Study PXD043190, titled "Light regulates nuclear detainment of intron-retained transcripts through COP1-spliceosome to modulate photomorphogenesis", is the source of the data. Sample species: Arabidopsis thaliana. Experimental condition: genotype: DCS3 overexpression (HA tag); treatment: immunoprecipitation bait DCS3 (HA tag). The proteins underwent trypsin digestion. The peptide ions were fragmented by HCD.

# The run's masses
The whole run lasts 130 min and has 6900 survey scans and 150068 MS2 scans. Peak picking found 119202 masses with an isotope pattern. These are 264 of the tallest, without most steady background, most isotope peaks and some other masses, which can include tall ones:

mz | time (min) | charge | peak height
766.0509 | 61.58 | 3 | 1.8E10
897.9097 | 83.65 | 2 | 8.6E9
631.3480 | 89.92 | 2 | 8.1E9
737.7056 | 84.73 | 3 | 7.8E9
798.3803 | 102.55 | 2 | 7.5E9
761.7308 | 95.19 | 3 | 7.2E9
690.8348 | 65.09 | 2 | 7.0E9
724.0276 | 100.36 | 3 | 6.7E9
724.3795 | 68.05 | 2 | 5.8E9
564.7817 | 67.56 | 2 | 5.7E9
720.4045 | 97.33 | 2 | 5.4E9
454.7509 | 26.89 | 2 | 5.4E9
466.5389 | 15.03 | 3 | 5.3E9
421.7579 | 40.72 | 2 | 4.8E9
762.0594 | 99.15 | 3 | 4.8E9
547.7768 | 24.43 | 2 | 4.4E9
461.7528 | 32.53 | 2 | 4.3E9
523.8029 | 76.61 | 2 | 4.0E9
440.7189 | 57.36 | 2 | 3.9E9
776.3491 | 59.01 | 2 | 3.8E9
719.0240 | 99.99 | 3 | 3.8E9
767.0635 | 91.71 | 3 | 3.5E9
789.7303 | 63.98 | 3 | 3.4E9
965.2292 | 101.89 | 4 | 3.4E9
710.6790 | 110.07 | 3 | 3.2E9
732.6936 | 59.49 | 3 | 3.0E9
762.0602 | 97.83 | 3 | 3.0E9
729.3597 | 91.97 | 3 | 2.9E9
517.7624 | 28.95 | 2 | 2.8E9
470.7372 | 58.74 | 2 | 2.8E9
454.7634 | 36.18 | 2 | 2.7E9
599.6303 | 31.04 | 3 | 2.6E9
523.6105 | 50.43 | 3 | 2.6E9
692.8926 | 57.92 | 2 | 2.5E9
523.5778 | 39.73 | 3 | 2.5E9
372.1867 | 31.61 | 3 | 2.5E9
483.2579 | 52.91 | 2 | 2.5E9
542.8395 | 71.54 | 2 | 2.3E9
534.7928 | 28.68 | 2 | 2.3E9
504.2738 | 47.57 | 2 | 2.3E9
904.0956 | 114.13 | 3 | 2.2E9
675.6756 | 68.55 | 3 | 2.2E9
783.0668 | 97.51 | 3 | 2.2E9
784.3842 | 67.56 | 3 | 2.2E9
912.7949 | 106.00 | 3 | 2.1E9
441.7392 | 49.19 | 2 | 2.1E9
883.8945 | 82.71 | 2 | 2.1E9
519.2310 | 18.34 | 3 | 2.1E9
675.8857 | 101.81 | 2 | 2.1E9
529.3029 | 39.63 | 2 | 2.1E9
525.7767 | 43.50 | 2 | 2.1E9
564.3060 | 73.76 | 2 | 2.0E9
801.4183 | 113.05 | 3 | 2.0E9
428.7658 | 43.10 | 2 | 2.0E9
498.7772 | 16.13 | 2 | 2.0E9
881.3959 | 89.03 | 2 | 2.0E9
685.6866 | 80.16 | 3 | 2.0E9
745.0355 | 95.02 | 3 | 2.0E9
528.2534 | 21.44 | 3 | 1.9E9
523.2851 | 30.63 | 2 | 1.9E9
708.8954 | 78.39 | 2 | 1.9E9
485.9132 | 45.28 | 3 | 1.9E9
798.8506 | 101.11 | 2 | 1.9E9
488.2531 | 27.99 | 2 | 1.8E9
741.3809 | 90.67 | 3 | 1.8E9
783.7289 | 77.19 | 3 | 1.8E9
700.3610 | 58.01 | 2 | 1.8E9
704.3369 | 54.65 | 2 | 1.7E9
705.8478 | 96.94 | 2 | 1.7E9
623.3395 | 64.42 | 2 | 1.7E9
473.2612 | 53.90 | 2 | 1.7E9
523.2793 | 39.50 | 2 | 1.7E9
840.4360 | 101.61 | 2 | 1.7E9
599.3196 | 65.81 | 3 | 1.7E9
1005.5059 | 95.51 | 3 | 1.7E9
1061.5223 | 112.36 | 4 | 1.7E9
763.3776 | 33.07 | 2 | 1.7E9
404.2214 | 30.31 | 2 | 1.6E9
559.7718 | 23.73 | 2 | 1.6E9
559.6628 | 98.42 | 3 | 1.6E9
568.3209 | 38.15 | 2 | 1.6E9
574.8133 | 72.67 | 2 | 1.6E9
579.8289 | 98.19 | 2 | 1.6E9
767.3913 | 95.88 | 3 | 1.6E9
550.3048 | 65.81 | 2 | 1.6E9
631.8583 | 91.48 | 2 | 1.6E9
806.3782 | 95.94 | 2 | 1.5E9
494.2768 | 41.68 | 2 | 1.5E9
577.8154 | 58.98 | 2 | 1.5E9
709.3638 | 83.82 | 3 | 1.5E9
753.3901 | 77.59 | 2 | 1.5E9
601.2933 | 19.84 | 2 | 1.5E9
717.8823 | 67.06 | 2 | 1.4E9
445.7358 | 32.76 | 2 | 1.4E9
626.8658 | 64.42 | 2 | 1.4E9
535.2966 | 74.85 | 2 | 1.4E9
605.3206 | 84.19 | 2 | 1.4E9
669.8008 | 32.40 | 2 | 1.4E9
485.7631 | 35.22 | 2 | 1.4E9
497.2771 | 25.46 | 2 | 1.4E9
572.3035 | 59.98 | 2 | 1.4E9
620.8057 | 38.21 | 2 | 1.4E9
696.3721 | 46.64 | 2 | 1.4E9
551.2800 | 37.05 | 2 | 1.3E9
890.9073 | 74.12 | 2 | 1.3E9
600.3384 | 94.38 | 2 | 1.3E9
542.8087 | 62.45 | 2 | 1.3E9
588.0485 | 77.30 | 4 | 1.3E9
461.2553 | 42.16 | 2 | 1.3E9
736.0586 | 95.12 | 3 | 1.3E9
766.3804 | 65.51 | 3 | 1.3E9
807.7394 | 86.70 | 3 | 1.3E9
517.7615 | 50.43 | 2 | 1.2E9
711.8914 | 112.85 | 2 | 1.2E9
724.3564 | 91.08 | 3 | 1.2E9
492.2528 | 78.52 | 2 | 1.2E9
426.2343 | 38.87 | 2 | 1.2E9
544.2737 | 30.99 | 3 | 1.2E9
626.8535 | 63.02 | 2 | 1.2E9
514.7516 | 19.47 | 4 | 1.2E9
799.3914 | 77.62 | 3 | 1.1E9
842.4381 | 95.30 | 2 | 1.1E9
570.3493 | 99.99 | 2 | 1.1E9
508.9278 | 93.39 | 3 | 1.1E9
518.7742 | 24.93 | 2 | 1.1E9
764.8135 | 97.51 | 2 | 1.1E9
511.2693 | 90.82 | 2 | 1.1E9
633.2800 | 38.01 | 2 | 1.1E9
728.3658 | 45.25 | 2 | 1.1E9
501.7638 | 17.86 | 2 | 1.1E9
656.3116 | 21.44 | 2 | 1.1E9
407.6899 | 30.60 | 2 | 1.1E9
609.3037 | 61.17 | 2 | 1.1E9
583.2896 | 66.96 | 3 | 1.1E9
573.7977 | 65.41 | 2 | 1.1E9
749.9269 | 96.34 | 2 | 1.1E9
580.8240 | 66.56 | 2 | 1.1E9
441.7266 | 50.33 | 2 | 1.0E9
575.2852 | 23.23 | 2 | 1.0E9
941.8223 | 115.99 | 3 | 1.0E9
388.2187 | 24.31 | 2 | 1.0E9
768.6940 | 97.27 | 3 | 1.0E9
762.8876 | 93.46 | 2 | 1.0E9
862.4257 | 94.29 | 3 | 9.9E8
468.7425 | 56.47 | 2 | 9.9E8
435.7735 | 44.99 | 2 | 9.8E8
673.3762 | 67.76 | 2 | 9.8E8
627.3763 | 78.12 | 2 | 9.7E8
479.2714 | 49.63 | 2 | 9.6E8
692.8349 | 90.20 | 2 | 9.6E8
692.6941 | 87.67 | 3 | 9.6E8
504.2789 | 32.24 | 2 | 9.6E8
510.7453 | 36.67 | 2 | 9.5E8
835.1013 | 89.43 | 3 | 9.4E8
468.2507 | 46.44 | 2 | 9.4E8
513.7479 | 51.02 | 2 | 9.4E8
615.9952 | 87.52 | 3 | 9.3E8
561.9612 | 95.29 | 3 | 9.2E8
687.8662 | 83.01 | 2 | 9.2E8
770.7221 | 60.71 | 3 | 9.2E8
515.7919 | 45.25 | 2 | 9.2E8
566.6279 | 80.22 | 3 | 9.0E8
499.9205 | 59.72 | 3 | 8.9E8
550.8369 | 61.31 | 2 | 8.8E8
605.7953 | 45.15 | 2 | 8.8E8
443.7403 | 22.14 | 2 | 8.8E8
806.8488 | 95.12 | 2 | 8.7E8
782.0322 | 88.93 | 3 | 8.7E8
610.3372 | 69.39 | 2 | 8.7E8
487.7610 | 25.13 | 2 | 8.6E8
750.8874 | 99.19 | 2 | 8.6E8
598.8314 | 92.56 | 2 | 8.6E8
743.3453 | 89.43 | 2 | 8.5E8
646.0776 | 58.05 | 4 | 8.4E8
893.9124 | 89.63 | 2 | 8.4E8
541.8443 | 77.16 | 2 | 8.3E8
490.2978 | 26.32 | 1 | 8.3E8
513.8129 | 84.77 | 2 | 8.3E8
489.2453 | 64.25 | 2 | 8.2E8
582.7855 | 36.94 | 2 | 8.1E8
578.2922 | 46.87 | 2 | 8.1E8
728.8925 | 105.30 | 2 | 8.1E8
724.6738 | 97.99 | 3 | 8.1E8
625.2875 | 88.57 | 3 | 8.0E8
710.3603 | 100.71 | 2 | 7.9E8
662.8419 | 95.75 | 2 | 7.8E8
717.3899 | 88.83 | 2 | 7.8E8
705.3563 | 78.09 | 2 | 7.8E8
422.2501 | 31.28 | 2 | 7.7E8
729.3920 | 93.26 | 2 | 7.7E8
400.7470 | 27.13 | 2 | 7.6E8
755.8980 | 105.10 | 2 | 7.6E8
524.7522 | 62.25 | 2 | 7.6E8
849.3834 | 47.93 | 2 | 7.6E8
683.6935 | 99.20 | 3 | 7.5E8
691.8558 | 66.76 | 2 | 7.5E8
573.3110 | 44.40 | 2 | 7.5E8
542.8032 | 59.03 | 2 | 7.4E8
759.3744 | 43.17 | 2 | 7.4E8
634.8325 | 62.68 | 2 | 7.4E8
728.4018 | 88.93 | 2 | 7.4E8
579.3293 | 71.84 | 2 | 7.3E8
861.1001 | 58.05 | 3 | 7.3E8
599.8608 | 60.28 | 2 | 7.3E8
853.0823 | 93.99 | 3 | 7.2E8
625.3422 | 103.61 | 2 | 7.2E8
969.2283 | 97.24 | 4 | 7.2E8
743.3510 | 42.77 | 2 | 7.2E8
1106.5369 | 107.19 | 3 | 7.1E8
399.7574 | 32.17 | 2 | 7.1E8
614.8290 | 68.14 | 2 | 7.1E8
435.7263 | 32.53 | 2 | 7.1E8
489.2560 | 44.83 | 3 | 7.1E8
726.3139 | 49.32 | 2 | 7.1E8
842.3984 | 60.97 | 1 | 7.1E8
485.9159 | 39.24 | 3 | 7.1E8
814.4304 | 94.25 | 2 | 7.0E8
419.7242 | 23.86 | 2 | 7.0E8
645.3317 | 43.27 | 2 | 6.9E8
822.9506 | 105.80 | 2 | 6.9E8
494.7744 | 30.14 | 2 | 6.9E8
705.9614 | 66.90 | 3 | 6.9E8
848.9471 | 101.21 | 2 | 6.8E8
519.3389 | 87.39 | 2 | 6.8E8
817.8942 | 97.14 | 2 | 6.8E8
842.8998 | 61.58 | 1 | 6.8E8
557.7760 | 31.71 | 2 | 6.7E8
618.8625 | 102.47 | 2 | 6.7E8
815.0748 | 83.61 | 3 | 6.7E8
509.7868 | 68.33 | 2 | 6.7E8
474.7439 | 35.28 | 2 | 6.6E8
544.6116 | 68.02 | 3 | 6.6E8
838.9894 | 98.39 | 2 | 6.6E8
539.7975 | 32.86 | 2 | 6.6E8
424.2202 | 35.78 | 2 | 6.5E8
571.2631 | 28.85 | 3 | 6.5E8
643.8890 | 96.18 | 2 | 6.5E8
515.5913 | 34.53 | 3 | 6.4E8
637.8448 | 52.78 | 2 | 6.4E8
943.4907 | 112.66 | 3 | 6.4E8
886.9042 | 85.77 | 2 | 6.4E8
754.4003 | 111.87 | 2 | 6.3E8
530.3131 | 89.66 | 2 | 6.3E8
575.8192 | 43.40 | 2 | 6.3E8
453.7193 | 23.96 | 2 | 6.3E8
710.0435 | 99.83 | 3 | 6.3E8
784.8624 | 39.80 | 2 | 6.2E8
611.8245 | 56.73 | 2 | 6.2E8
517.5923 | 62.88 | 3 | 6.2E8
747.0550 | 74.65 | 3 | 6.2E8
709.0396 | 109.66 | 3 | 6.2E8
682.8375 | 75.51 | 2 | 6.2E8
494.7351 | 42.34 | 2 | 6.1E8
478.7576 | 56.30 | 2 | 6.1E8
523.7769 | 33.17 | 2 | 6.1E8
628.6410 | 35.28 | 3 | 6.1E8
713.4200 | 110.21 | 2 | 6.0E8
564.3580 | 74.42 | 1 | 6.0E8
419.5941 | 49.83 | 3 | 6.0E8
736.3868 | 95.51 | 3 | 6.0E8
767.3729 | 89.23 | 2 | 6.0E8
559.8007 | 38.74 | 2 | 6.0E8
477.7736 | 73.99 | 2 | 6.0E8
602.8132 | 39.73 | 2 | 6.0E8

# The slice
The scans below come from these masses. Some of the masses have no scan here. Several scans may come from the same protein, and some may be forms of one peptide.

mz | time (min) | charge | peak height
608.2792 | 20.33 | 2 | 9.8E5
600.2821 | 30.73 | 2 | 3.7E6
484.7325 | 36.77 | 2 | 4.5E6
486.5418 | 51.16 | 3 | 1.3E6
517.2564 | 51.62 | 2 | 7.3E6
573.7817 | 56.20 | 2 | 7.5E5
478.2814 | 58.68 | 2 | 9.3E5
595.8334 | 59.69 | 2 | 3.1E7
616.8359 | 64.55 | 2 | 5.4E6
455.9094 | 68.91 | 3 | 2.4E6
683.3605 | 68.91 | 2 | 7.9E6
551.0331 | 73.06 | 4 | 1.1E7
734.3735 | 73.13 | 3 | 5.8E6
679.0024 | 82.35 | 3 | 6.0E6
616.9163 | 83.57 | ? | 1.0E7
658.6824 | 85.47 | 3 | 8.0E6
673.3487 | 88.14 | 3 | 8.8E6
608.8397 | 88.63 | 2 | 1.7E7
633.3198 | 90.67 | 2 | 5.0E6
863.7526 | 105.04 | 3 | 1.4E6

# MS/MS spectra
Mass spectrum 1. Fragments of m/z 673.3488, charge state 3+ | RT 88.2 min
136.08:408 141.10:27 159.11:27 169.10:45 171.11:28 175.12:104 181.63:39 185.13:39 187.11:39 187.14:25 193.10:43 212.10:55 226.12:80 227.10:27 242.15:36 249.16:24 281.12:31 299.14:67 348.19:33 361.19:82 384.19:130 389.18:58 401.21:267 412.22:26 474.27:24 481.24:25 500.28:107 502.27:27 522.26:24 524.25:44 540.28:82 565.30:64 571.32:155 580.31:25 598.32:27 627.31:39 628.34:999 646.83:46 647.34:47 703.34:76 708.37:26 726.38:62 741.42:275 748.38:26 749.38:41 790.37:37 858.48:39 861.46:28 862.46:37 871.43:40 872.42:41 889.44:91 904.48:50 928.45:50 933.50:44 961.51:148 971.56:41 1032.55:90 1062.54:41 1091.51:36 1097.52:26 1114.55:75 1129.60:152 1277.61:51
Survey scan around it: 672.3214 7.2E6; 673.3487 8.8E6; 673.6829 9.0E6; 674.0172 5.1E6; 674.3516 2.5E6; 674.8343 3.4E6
Interpretation: VSPNSLQYPAGYLGAVPER
Certainty: confident
From: Threonine dehydratase biosynthetic, chloroplastic (OMR1, Q9ZSS6)
Identified fragments:
136.08: Y immonium
159.11: a2
169.10: b2-H2O
171.11: int. LG
175.12: y1
187.11: b2
212.10: int. PN
226.12: int. PAG
227.10: int. PE
242.15: int. LQ
281.12: int. SPN-H2O
299.14: int. SPN
384.19: y3-NH3
389.18: int. QYP
401.21: y3
412.22: int. PNSL
500.28: y4
502.27: int. LQYP
540.28: int. PNSLQ
565.30: y11++
571.32: y5
580.31: b6-H2O
598.32: b6
628.34: y6
646.83: y12++
647.34: y12++ isotope
703.34: int. PNSLQY
708.37: b7-H2O
726.38: b7
741.42: y7
871.43: b8-H2O
889.44: b8
904.48: y8
961.51: y9
1032.55: y10
1097.52: b11-NH3
1114.55: b11
1129.60: y11
1277.61: b12

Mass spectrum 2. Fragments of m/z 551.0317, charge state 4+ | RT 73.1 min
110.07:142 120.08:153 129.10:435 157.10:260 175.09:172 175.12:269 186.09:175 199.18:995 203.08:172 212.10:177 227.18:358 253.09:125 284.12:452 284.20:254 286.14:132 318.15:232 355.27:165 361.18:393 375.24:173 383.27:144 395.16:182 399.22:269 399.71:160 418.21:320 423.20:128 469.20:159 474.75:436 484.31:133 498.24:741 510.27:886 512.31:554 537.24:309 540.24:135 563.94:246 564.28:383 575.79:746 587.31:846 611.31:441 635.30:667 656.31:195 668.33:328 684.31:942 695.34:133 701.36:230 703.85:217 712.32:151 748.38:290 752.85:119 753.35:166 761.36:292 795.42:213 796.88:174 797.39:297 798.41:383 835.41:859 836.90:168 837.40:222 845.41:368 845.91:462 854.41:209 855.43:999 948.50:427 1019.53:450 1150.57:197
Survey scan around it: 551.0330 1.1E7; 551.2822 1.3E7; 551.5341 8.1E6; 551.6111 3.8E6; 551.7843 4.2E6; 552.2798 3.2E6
Interpretation: IIGVEPADANAMALSLHHGER
Certainty: confident
From: Threonine dehydratase biosynthetic, chloroplastic (OMR1, Q9ZSS6)
Identified fragments:
110.07: H immonium
129.10: int. GV-CO
157.10: int. GV
175.09: int. AM-CO
175.12: y1
186.09: int. AN
199.18: a2
203.08: int. AM
227.18: b2
284.12: int. PAD
284.20: b3
286.14: int. GVE
318.15: y5++
355.27: a4
361.18: y3
383.27: b4
399.22: int. IGVE
418.21: y7++
469.20: int. PADAN
474.75: y8++
484.31: a5
498.24: y4
510.27: y9++
512.31: b5
540.24: int. PADANA
563.94: y16+++
564.28: y16+++ isotope
575.79: y10++
611.31: y11++
635.30: y5
668.33: y12++
695.34: y13-NH3++
703.85: y13++
748.38: y6
752.85: y14-NH3++
753.35: y14-NH3++ isotope
761.36: y14++
795.42: b8
796.88: y15++
835.41: y7
836.90: y16-NH3++
837.40: y16-NH3++ isotope
845.41: y16++
845.91: y16++ isotope
948.50: y8
1019.53: y9
1150.57: y10
Likely co-fragmented peptide: DHGINFIGPNPDSIR/3 at m/z 551.28, with b2 253.09, y3 375.24, b4 423.20, b5 537.24, y5 587.31, b6 684.31, y6 701.36, b7 797.39, y7 798.41, b8 854.41, y8 855.43

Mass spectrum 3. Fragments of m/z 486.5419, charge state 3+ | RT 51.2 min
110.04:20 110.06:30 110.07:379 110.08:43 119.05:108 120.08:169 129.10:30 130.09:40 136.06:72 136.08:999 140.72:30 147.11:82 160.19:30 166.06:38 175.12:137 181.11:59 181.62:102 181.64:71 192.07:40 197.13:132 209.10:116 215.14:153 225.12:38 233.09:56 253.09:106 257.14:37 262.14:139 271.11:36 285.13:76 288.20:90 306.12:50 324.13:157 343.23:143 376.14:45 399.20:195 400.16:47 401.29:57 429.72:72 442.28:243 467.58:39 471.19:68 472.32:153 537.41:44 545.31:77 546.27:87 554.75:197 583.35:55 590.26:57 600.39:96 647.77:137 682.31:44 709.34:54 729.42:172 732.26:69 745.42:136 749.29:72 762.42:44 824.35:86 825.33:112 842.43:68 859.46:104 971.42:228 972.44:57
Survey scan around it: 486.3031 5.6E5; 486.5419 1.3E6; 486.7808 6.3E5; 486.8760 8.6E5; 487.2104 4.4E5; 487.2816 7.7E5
Interpretation: YDAHFDYFHDK
Certainty: confident
From: Prolyl 4-hydroxylase 2 (P4H2, F4JAU3) (or a close relative)
Identified fragments:
110.07: H immonium
120.08: F immonium
129.10: y1-H2O
130.09: y1-NH3
136.08: Y immonium
147.11: y1
181.11: int. AH-CO
209.10: int. AH
253.09: int. HD
262.14: y2
285.13: int. HF
324.13: int. DAH
399.20: y3
400.16: int. HFD
546.27: y4
554.75: y8++
590.26: y9++
647.77: y10++
709.34: y5
749.29: b6
824.35: y6
971.42: y7

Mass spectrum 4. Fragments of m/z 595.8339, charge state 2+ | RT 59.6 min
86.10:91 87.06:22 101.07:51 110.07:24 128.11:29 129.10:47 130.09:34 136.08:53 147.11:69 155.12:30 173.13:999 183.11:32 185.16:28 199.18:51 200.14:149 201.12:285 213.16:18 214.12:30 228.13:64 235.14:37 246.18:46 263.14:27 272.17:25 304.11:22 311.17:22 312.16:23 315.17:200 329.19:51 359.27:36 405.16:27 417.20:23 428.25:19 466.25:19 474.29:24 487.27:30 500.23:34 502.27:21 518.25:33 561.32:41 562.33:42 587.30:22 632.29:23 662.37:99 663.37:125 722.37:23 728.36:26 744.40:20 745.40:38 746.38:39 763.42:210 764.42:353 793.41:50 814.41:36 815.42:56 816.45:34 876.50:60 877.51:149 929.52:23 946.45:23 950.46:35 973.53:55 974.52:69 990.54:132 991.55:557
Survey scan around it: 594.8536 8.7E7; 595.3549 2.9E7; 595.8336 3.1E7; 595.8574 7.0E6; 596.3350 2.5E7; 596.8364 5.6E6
Interpretation: TVNLTTSDLVK
Certainty: confident
From: Threonine dehydratase biosynthetic, chloroplastic (OMR1, Q9ZSS6)
Identified fragments:
86.10: L/I immonium
87.06: N immonium
129.10: y1-H2O
130.09: y1-NH3
147.11: y1
173.13: a2
183.11: b2-H2O
185.16: int. LV-CO
200.14: int. NL-CO
201.12: b2
213.16: int. LV
214.12: int. VN
228.13: int. NL
246.18: y2
304.11: int. TSD
315.17: b3
359.27: y3
405.16: int. TTSD
417.20: int. TSDL
428.25: b4
474.29: y4
561.32: y5
662.37: y6
763.42: y7
876.50: y8
990.54: y9

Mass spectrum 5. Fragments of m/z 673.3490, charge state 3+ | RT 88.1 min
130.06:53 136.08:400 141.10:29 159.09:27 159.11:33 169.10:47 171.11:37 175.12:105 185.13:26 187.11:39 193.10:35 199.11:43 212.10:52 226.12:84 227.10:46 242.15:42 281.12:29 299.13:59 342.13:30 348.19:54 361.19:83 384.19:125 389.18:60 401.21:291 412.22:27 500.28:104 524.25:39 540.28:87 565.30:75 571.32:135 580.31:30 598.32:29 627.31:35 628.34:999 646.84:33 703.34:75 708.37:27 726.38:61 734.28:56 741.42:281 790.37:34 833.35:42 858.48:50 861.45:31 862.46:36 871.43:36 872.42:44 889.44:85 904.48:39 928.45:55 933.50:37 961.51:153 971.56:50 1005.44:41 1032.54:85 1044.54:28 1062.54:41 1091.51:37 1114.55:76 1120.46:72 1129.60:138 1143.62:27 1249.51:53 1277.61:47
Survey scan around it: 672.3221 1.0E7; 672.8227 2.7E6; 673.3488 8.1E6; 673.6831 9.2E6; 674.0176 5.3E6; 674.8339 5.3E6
Same precursor as scan 1 and at about the same time. Shared peaks include scan 1's y6, y7, y8, y9, y10, y11, y11++ and y12++.
Interpretation: VSPNSLQYPAGYLGAVPER
Certainty: confident
From: Threonine dehydratase biosynthetic, chloroplastic (OMR1, Q9ZSS6)
Identified fragments:
136.08: Y immonium
159.11: a2
169.10: b2-H2O
171.11: int. LG
175.12: y1
187.11: b2
199.11: int. PE-CO
212.10: int. PN
226.12: int. PAG
227.10: int. PE
242.15: int. LQ
281.12: int. SPN-H2O
299.13: int. SPN
384.19: y3-NH3
389.18: int. QYP
401.21: y3
412.22: int. PNSL
500.28: y4
540.28: int. PNSLQ
565.30: y11++
571.32: y5
580.31: b6-H2O
598.32: b6
628.34: y6
646.84: y12++
703.34: int. PNSLQY
708.37: b7-H2O
726.38: b7
741.42: y7
871.43: b8-H2O
872.42: b8-NH3
889.44: b8
904.48: y8
961.51: y9
1032.54: y10
1114.55: b11
1129.60: y11
1277.61: b12

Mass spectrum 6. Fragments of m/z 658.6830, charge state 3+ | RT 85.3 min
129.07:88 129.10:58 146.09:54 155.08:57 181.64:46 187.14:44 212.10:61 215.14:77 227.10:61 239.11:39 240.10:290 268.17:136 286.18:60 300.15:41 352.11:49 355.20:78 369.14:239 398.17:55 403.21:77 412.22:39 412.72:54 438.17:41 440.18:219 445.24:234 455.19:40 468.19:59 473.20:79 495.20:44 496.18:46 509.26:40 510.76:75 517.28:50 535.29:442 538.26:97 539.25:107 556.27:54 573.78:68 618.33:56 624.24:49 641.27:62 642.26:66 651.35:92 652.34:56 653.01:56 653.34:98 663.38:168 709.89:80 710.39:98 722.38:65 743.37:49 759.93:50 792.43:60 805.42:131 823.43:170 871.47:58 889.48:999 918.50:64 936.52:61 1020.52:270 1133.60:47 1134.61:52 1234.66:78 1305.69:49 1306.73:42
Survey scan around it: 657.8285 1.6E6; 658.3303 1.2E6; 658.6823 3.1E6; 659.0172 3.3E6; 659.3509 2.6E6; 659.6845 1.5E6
Interpretation: QQEAVLATLMPEKPGSFK
Certainty: confident
From: Threonine dehydratase biosynthetic, chloroplastic (OMR1, Q9ZSS6)
Identified fragments:
129.10: y1-H2O
155.08: int. PG
187.14: int. TL-CO
215.14: int. TL
227.10: int. PE
239.11: b2-H2O
240.10: b2-NH3
268.17: int. LAT-H2O
286.18: int. LAT
300.15: int. EAV
355.20: int. PEK
369.14: b3-NH3
412.22: int. EKPG
440.18: b4-NH3
445.24: y8++
510.76: y9++
517.28: y5-H2O
535.29: y5
538.26: b5-H2O
539.25: b5-NH3
556.27: b5
651.35: b6-H2O
653.01: precursor-NH3+++
653.34: y12++
663.38: y6
709.89: y13++
710.39: y13++ isotope
722.38: b7-H2O
792.43: y7
823.43: b8-H2O
871.47: y8-H2O
889.48: y8
936.52: b9-H2O
1020.52: y9
1133.60: y10
1134.61: y10 isotope
1234.66: y11
1305.69: y12

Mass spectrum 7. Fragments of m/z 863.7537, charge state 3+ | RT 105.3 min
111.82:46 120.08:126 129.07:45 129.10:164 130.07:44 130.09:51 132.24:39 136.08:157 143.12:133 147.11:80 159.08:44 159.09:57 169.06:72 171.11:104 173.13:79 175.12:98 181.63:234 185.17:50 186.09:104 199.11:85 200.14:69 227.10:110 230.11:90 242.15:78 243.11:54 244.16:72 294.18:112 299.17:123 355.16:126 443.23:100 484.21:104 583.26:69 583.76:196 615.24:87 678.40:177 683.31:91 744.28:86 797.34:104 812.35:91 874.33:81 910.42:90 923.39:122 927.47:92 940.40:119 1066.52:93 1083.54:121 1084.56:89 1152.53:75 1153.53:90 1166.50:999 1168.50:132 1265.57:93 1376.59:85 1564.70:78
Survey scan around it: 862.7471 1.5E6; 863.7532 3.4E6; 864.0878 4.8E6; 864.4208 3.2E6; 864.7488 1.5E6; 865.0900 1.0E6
Interpretation: GQGETGANVLVGIQVPEQEMEEFK
Certainty: probable
From: Threonine dehydratase biosynthetic, chloroplastic (OMR1, Q9ZSS6)
Identified fragments:
120.08: F immonium
129.07: int. GA
129.10: y1-H2O
130.09: y1-NH3
143.12: int. GI-CO
147.11: y1
159.08: int. TG
169.06: b2-NH3
171.11: int. GI
186.09: b2
199.11: int. PE-CO
227.10: int. PE
230.11: int. TGA
242.15: int. IQ
243.11: b3
294.18: y2
299.17: int. GIQ
355.16: int. PEQ
484.21: int. PEQE
583.76: y9++
615.24: int. PEQEM
683.31: y5
744.28: int. PEQEME
797.34: b9-NH3
812.35: y6
910.42: b10-NH3
923.39: y7-NH3
927.47: b10
940.40: y7
1066.52: b12-NH3
1083.54: b12
1166.50: y9
1265.57: y10
1376.59: y11-NH3

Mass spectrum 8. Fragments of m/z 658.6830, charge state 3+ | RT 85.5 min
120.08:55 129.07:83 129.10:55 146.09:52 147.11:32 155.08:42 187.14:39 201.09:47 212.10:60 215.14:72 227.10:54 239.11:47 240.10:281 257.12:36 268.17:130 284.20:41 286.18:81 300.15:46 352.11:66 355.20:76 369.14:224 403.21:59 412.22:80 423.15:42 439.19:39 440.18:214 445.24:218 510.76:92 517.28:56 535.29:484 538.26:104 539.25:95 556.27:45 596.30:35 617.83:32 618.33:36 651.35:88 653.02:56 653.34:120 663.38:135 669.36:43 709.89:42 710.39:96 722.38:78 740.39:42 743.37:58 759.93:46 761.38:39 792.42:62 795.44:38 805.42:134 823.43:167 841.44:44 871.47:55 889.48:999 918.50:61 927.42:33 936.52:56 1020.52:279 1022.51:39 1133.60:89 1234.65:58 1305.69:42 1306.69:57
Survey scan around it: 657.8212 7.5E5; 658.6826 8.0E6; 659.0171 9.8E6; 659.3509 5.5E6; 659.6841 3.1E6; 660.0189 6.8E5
Same precursor as scan 6 and at about the same time. Shared peaks include that scan's y8++, y9, y9++, y10, y11, y12, y12++ and y13++.
Interpretation: QQEAVLATLMPEKPGSFK
Certainty: confident
From: Threonine dehydratase biosynthetic, chloroplastic (OMR1, Q9ZSS6)
Identified fragments:
120.08: F immonium
129.10: y1-H2O
147.11: y1
155.08: int. PG
187.14: int. TL-CO
201.09: int. EA
215.14: int. TL
227.10: int. PE
239.11: b2-H2O
240.10: b2-NH3
257.12: b2
268.17: int. LAT-H2O
284.20: int. AVL
286.18: int. LAT
300.15: int. EAV
355.20: int. PEK
369.14: b3-NH3
412.22: int. EKPG
439.19: b4-H2O
440.18: b4-NH3
445.24: y8++
510.76: y9++
517.28: y5-H2O
535.29: y5
538.26: b5-H2O
539.25: b5-NH3
556.27: b5
596.30: int. PEKPGS
617.83: y11++
618.33: y11++ isotope
651.35: b6-H2O
653.34: y12++
663.38: y6
669.36: b6
709.89: y13++
722.38: b7-H2O
740.39: b7
792.42: y7
823.43: b8-H2O
841.44: b8
871.47: y8-H2O
889.48: y8
936.52: b9-H2O
1020.52: y9
1133.60: y10
1234.65: y11
1305.69: y12
1306.69: y12 isotope

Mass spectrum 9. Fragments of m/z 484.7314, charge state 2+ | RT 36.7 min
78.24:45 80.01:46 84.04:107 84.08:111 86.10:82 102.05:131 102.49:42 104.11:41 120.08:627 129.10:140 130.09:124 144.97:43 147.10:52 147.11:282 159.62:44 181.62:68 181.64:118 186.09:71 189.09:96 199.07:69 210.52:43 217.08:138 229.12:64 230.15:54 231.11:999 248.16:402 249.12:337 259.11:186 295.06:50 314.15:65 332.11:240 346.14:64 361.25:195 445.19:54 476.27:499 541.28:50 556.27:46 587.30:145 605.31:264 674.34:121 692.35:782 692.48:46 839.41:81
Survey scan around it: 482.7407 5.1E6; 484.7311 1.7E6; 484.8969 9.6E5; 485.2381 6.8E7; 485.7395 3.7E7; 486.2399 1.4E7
Interpretation: EFSEDLTK
Certainty: confident
From: Long chain acyl-CoA synthetase 9, chloroplastic (LACS9, Q9CAP8)
Identified fragments:
84.04: E-H2O immonium
84.08: K-NH3 immonium
86.10: L/I immonium
102.05: a1
120.08: F immonium
129.10: y1-H2O
130.09: y1-NH3
147.11: y1
189.09: int. SE-CO
199.07: int. SE-H2O
217.08: int. SE
229.12: int. DL
230.15: y2-H2O
248.16: y2
249.12: a2
259.11: b2-H2O
332.11: int. SED
346.14: b3-H2O
361.25: y3
445.19: int. SEDL
476.27: y4
587.30: y5-H2O
605.31: y5
674.34: y6-H2O
692.35: y6
839.41: y7

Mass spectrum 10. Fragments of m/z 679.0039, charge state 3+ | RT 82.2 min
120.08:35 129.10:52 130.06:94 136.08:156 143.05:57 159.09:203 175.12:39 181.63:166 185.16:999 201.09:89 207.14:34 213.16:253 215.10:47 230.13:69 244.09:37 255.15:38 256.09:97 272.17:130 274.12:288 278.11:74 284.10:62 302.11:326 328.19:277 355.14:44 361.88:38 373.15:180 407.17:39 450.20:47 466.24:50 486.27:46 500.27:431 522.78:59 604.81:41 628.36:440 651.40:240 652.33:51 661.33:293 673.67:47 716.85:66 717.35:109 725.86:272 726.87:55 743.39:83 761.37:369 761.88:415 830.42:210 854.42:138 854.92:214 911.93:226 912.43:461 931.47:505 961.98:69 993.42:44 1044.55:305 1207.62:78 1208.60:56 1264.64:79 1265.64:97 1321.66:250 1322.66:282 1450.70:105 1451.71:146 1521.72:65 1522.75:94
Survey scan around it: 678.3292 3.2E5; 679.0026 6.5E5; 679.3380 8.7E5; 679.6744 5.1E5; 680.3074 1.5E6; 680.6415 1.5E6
Interpretation: LVDWAEGGYLTSDKPMPR
Certainty: confident
From: Long chain acyl-CoA synthetase 9, chloroplastic (LACS9, Q9CAP8)
Identified fragments:
136.08: Y immonium
159.09: W immonium
175.12: y1
185.16: a2
201.09: int. AE
213.16: b2
215.10: int. VD
244.09: int. EGG
255.15: y2-NH3
272.17: y2
274.12: int. DW-CO
278.11: int. GGY
302.11: int. DW
328.19: b3
373.15: int. DWA
466.24: y8++
500.27: y4
522.78: y9++
628.36: y5
652.33: y12-H2O++
661.33: y12++
716.85: y13-H2O++
717.35: y13-H2O++ isotope
725.86: y13++
743.39: y6
761.37: y14++
761.88: y14++ isotope
830.42: y7
854.42: y15++
854.92: y15++ isotope
911.93: y16++
912.43: y16++ isotope
931.47: y8
1044.55: y9
1207.62: y10
1264.64: y11
1265.64: y11 isotope
1321.66: y12
1322.66: y12 isotope
1450.70: y13
1451.71: y13 isotope
1521.72: y14

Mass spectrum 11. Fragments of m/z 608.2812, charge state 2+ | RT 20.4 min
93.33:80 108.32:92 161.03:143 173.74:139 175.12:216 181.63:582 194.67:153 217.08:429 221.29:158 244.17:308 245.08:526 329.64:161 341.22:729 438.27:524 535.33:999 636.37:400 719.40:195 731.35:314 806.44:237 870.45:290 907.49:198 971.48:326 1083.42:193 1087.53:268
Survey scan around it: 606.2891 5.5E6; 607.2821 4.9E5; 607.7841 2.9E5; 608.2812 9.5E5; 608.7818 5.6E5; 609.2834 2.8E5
Interpretation: DETSM[Oxidation]TPPPPK
Certainty: confident
From: Threonine dehydratase biosynthetic, chloroplastic (OMR1, Q9ZSS6)
Identified fragments:
217.08: a2
244.17: y2
245.08: b2
341.22: y3
438.27: y4
535.33: y5
636.37: y6
719.40: y7-CH4SO
806.44: y8-CH4SO
870.45: y8
907.49: y9-CH4SO
971.48: y9

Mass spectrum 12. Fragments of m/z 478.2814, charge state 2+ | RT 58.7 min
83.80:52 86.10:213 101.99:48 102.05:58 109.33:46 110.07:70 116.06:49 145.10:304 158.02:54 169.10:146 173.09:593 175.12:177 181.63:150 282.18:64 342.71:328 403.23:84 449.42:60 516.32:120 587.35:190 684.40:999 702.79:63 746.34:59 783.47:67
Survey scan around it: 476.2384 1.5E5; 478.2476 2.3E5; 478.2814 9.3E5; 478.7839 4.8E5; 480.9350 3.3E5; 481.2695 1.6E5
Interpretation: TAVPAILDR
Certainty: confident
From: Long chain acyl-CoA synthetase 9, chloroplastic (LACS9, Q9CAP8) (or a close relative)
Identified fragments:
86.10: L/I immonium
145.10: a2
169.10: int. PA
173.09: b2
175.12: y1
282.18: int. PAI
342.71: y6++
403.23: y3
516.32: y4
587.35: y5
684.40: y6
783.47: y7

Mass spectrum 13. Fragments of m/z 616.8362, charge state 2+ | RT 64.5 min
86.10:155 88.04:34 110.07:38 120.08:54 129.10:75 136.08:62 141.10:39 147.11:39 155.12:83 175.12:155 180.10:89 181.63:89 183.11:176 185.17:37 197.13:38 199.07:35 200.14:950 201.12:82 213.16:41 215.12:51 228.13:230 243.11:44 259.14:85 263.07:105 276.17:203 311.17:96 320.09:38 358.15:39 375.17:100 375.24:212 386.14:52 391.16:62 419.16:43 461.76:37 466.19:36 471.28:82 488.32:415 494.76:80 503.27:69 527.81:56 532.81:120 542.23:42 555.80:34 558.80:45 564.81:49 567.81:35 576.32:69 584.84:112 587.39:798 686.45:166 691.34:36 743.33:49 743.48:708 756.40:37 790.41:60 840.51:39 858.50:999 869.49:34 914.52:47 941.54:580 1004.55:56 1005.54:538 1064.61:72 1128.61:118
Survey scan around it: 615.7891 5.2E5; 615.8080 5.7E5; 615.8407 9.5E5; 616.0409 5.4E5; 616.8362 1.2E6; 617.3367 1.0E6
Interpretation: NLM[Oxidation]DGVVLVTR
Certainty: confident
From: Threonine dehydratase biosynthetic, chloroplastic (OMR1, Q9ZSS6)
Identified fragments:
86.10: L/I immonium
88.04: D immonium
175.12: y1
183.11: int. VT-H2O
185.17: int. VL-CO
200.14: a2
201.12: int. VT
213.16: int. VL
228.13: b2
259.14: y2-NH3
263.07: int. M[Oxidation]D
276.17: y2
311.17: b3-CH4SO
320.09: int. M[Oxidation]DG
358.15: b3-NH3
375.17: b3
375.24: y3
419.16: int. M[Oxidation]DGV
471.28: y9-CH4SO++
488.32: y4
494.76: y9-NH3++
503.27: y9++
584.84: precursor-CH4SO++
587.39: y5
686.45: y6
743.48: y7
858.50: y8
941.54: y9-CH4SO
1005.54: y9

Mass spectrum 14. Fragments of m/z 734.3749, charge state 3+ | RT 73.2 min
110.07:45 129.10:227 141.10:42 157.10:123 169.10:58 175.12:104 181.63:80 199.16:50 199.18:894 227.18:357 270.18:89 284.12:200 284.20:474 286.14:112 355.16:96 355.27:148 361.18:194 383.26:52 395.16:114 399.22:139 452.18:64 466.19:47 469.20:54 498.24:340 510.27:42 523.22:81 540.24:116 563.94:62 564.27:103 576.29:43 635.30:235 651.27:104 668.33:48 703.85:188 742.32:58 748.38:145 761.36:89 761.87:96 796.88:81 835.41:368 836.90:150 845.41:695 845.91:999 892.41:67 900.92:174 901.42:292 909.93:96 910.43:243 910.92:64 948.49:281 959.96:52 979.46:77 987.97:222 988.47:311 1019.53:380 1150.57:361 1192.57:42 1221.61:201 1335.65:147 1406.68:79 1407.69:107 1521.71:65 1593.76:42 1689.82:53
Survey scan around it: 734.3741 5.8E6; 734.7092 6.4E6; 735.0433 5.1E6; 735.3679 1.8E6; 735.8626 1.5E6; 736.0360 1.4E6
The same neutral mass as scan 2, in a different charge state and at about the same time. The peaks in common include that scan's y9, y9++, y10, y12++, y13++, y14++, y15++ and y16++.
Interpretation: IIGVEPADANAMALSLHHGER
Certainty: confident
From: Threonine dehydratase biosynthetic, chloroplastic (OMR1, Q9ZSS6)
Identified fragments:
110.07: H immonium
129.10: int. GV-CO
141.10: int. PA-CO
157.10: int. GV
169.10: int. PA
175.12: y1
199.18: a2
227.18: b2
270.18: int. IGV
284.12: int. PAD
284.20: b3
286.14: int. GVE
355.16: int. PADA
355.27: a4
361.18: y3
383.26: b4
399.22: int. IGVE
469.20: int. PADAN
498.24: y4
510.27: y9++
540.24: int. PADANA
635.30: y5
668.33: y12++
703.85: y13++
748.38: y6
761.36: y14++
761.87: y14++ isotope
796.88: y15++
835.41: y7
836.90: y16-NH3++
845.41: y16++
845.91: y16++ isotope
900.92: y17-H2O++
901.42: y17-NH3++
909.93: y17++
948.49: y8
979.46: y19-NH3++
987.97: y19++
988.47: y19++ isotope
1019.53: y9
1150.57: y10
1221.61: y11
1335.65: y12
1406.68: y13
1407.69: y13 isotope
1521.71: y14
1689.82: y16

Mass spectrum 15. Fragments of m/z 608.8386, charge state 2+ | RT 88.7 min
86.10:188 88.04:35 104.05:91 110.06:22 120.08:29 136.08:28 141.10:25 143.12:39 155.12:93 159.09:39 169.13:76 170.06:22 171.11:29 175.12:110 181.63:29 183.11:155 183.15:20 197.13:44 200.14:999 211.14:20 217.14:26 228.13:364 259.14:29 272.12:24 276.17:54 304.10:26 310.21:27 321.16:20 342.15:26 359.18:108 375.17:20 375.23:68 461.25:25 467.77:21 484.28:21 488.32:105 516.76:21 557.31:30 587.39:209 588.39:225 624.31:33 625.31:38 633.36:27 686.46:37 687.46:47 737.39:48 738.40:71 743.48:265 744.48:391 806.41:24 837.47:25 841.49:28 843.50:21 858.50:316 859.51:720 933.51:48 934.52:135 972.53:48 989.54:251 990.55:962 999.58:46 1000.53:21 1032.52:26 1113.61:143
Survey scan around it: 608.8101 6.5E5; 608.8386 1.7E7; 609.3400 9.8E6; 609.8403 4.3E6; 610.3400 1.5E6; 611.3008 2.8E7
Against scan 13, this peptide measures about 16.00 Da lighter. The peaks in common include that scan's y1, y2, y3, y4, y5, y6, y7 and y8. Shifted by that mass: scan 13's b3 to 359.18, y9 to 989.54.
Interpretation: NLMDGVVLVTR
Certainty: confident
From: Threonine dehydratase biosynthetic, chloroplastic (OMR1, Q9ZSS6)
Identified fragments:
86.10: L/I immonium
88.04: D immonium
104.05: M immonium
175.12: y1
200.14: a2
228.13: b2
259.14: y2-NH3
272.12: int. DGV
276.17: y2
304.10: int. MDG
342.15: b3-NH3
359.18: b3
375.23: y3
488.32: y4
587.39: y5
686.46: y6
743.48: y7
858.50: y8
989.54: y9

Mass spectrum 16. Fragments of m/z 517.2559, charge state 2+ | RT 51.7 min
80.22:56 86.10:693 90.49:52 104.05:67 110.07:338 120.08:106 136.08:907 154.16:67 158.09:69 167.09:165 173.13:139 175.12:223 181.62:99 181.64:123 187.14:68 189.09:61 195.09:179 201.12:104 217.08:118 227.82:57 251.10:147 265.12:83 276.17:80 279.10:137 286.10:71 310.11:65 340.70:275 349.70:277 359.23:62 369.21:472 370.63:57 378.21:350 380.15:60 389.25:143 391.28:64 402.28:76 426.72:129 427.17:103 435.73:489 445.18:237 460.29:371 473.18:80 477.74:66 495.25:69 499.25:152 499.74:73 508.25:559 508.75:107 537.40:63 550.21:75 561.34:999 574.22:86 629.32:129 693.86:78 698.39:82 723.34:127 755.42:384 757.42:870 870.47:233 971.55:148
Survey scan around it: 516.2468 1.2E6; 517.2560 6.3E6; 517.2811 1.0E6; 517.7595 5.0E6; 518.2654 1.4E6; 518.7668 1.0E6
Interpretation: no peptide assigned

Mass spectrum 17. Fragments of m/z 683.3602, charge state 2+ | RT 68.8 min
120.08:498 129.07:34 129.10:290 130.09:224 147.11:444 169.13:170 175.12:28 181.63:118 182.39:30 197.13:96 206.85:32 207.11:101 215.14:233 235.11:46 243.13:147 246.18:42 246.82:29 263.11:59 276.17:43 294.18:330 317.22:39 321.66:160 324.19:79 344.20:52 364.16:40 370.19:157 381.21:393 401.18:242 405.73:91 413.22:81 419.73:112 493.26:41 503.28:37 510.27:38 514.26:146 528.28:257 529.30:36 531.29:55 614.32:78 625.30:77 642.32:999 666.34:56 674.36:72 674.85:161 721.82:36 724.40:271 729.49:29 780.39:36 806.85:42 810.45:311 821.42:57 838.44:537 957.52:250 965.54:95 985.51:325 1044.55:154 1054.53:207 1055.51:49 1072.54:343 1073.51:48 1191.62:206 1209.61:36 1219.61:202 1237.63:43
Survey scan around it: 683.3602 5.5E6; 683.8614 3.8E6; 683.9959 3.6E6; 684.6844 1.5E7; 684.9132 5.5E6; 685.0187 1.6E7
Interpretation: REDLQPVFSFK
Certainty: confident
From: Threonine dehydratase biosynthetic, chloroplastic (OMR1, Q9ZSS6)
Identified fragments:
120.08: F immonium
129.10: y1-H2O
130.09: y1-NH3
147.11: y1
169.13: int. PV-CO
197.13: int. PV
207.11: int. FS-CO
235.11: int. FS
276.17: y2-H2O
294.18: y2
321.66: b5++
344.20: int. PVF
370.19: b6++
381.21: y3
401.18: b3
419.73: b7++
493.26: b8++
510.27: y4-H2O
514.26: b4
528.28: y4
614.32: a5
625.30: b5-NH3
642.32: b5
674.36: precursor-H2O++
674.85: precursor-NH3++
724.40: y6
810.45: a7
821.42: b7-NH3
838.44: b7
957.52: a8
965.54: y8
985.51: b8
1044.55: a9
1054.53: b9-H2O
1055.51: b9-NH3
1072.54: b9
1191.62: a10
1209.61: y10
1219.61: b10

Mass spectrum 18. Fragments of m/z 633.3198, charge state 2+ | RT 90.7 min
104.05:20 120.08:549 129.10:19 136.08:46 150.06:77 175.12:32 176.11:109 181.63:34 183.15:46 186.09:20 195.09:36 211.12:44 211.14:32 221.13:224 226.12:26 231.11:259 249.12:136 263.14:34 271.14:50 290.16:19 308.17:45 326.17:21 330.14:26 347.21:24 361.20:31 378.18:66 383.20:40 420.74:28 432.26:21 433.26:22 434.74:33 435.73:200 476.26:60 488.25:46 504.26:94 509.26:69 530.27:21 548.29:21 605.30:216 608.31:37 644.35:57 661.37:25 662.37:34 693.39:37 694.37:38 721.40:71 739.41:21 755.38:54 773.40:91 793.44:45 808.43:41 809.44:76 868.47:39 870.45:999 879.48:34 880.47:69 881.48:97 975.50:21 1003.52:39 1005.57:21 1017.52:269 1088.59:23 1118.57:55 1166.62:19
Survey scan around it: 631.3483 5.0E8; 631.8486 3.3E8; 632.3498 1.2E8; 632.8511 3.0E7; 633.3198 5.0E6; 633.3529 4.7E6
Interpretation: FTFPERPGALM
Certainty: confident
From: Threonine dehydratase biosynthetic, chloroplastic (OMR1, Q9ZSS6)
Identified fragments:
104.05: M immonium
120.08: F immonium
150.06: y1
221.13: a2
226.12: int. PGA
231.11: b2-H2O
249.12: b2
263.14: y2
378.18: b3-H2O
383.20: int. PER
435.73: y8++
488.25: y5
509.26: y9++
530.27: int. FPER
608.31: int. PERPGA
644.35: y6
755.38: y7-H2O
773.40: y7
870.45: y8
1017.52: y9
1118.57: y10

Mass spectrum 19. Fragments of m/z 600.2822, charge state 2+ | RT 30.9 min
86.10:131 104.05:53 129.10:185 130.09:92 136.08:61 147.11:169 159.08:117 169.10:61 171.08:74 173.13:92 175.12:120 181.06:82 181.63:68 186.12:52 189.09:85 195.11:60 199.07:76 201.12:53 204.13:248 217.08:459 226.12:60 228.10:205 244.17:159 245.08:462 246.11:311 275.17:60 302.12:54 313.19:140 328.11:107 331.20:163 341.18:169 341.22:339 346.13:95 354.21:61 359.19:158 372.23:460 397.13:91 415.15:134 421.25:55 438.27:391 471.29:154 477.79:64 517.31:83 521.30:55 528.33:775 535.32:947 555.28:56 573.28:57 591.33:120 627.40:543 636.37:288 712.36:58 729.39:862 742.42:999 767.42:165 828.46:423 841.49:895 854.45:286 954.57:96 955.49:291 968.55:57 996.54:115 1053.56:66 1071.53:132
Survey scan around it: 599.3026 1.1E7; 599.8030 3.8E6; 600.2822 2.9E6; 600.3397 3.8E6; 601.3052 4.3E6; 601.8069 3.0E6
Compared with scan 11, this peptide measures about 16.00 Da lighter. The peaks in common include scan 11's b2, y2, y3, y4, y5 and y6. Shifted by that mass: that scan's y8 to 854.45, y9 to 955.49.
Interpretation: DETSMTPPPPK
Certainty: confident
From: Threonine dehydratase biosynthetic, chloroplastic (OMR1, Q9ZSS6)
Identified fragments:
104.05: M immonium
129.10: y1-H2O
130.09: y1-NH3
147.11: y1
217.08: a2
244.17: y2
245.08: b2
328.11: b3-H2O
341.22: y3
346.13: b3
415.15: b4-H2O
421.25: y4-NH3
438.27: y4
535.32: y5
636.37: y6
767.42: y7
854.45: y8
955.49: y9
Likely co-fragmented peptide: RTGSIVDVPAGK/2 at m/z 600.34, with y2 204.13, y3 275.17, y4 372.23, y5 471.29, b7 729.39, b8 828.46, b10 996.54

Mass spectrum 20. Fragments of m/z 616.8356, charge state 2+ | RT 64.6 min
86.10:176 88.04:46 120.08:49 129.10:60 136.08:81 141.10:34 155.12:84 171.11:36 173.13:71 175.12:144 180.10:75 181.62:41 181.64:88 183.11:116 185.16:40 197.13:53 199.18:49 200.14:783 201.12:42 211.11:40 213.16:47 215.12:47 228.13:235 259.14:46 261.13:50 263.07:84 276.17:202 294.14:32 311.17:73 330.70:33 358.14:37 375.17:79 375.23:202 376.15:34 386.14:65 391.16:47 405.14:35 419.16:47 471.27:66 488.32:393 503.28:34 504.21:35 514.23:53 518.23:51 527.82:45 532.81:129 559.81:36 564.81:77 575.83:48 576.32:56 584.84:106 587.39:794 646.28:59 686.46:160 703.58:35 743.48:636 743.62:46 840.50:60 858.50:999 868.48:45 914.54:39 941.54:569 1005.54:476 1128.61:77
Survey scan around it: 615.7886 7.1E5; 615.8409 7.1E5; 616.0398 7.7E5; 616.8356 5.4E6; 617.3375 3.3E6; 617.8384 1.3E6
The same precursor as scan 13 and at about the same time. Recurring here: scan 13's y3, y4, y5, y6, y7, y8, y9 and y9++.
Interpretation: NLM[Oxidation]DGVVLVTR
Certainty: confident
From: Threonine dehydratase biosynthetic, chloroplastic (OMR1, Q9ZSS6)
Identified fragments:
86.10: L/I immonium
88.04: D immonium
173.13: int. VT-CO
175.12: y1
183.11: int. VT-H2O
185.16: int. VL-CO
200.14: a2
201.12: int. VT
211.11: b2-NH3
213.16: int. VL
228.13: b2
259.14: y2-NH3
261.13: int. LM[Oxidation]
263.07: int. M[Oxidation]D
276.17: y2
311.17: b3-CH4SO
358.14: b3-NH3
375.17: b3
375.23: y3
376.15: int. LM[Oxidation]D
419.16: int. M[Oxidation]DGV
471.27: y9-CH4SO++
488.32: y4
503.28: y9++
527.82: y10-CH4SO++
559.81: y10++
584.84: precursor-CH4SO++
587.39: y5
646.28: b6
686.46: y6
743.48: y7
840.50: y8-H2O
858.50: y8
941.54: y9-CH4SO
1005.54: y9

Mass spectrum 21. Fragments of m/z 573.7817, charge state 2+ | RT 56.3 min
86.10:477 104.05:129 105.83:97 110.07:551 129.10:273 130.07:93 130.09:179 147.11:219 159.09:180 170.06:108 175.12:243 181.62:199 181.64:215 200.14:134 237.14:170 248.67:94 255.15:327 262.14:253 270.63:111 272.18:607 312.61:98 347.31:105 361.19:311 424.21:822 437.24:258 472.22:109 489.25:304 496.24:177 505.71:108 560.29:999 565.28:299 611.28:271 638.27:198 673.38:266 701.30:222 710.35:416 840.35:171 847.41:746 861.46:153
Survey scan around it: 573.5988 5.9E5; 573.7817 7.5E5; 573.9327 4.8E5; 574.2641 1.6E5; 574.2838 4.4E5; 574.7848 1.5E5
Interpretation: WIHVDSFDK
Certainty: confident
From: Prolyl 4-hydroxylase 2 (P4H2, F4JAU3)
Identified fragments:
86.10: L/I immonium
110.07: H immonium
129.10: y1-H2O
130.09: y1-NH3
147.11: y1
159.09: W immonium
237.14: int. HV
262.14: y2
272.18: a2
424.21: y7++
437.24: b3
496.24: y4
565.28: precursor-NH3++
611.28: y5
710.35: y6
847.41: y7

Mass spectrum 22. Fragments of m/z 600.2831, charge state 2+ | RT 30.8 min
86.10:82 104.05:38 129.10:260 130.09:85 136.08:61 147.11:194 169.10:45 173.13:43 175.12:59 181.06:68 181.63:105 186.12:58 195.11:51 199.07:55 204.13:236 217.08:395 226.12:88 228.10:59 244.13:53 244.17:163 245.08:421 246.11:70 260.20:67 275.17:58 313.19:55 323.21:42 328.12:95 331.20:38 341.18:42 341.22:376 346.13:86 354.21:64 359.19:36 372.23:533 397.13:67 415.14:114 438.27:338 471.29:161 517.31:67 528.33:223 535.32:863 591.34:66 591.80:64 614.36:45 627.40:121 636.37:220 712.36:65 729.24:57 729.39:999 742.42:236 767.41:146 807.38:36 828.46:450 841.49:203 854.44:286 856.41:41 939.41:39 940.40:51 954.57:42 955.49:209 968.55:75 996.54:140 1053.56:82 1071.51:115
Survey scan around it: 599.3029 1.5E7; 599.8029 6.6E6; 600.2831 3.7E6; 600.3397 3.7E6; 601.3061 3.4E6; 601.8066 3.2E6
The same precursor as scan 19 and at about the same time. Shared peaks include that scan's y2, y3, y4, y5, y6, y7, y8 and y9.
Interpretation: DETSMTPPPPK
Certainty: confident
From: Threonine dehydratase biosynthetic, chloroplastic (OMR1, Q9ZSS6)
Identified fragments:
104.05: M immonium
129.10: y1-H2O
130.09: y1-NH3
147.11: y1
195.11: int. PP
217.08: a2
244.17: y2
245.08: b2
323.21: y3-H2O
328.12: b3-H2O
341.22: y3
346.13: b3
415.14: b4-H2O
438.27: y4
535.32: y5
636.37: y6
767.41: y7
854.44: y8
955.49: y9
Likely co-fragmented peptide: RTGSIVDVPAGK/2 at m/z 600.34, with y2 204.13, y3 275.17, y4 372.23, y5 471.29, b6 614.36, b7 729.39, b8 828.46, b10 996.54

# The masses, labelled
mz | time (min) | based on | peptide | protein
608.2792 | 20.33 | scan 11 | DETSM[Oxidation]TPPPPK | OMR1
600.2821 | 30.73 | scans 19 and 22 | DETSMTPPPPK | OMR1
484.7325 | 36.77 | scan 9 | EFSEDLTK | LACS9
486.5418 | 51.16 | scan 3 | YDAHFDYFHDK | P4H2 (or a close relative)
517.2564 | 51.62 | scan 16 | unassigned | -
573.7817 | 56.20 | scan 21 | WIHVDSFDK | P4H2
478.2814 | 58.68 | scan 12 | TAVPAILDR | LACS9 (or a close relative)
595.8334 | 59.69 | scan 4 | TVNLTTSDLVK | OMR1
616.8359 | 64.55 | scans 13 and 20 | NLM[Oxidation]DGVVLVTR | OMR1
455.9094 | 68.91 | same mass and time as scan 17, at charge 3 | REDLQPVFSFK | OMR1
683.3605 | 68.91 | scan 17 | REDLQPVFSFK | OMR1
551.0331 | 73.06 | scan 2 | IIGVEPADANAMALSLHHGER | OMR1
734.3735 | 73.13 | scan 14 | IIGVEPADANAMALSLHHGER | OMR1
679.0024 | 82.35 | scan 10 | LVDWAEGGYLTSDKPMPR | LACS9
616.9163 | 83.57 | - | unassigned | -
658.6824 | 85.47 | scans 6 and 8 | QQEAVLATLMPEKPGSFK | OMR1
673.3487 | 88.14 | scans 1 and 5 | VSPNSLQYPAGYLGAVPER | OMR1
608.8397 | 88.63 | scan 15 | NLMDGVVLVTR | OMR1
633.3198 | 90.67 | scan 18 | FTFPERPGALM | OMR1
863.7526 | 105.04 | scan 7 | GQGETGANVLVGIQVPEQEMEEFK | OMR1

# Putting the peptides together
- Scans 1, 2, 4, 5, 6, 7, 8, 11, 13, 14, 15, 17, 18, 19, 20 and 22: 9 peptides of Threonine dehydratase biosynthetic, chloroplastic (OMR1, Q9ZSS6). These scans cover residues 44-54, 62-80, 131-141, 289-309, 337-347, 416-433, 485-495, 516-526 and 545-568 of its 592 residues.
- Scans 3 and 21: 2 peptides of Prolyl 4-hydroxylase 2 (P4H2, F4JAU3). These scans cover residues 136-146 and 243-251 of its 299 residues. 1 of the peptides could also come from a close relative.
- Scans 9, 10 and 12: 3 peptides of Long chain acyl-CoA synthetase 9, chloroplastic (LACS9, Q9CAP8). These scans cover residues 347-355, 480-497 and 681-688 of its 691 residues. 1 of the peptides could also come from a close relative.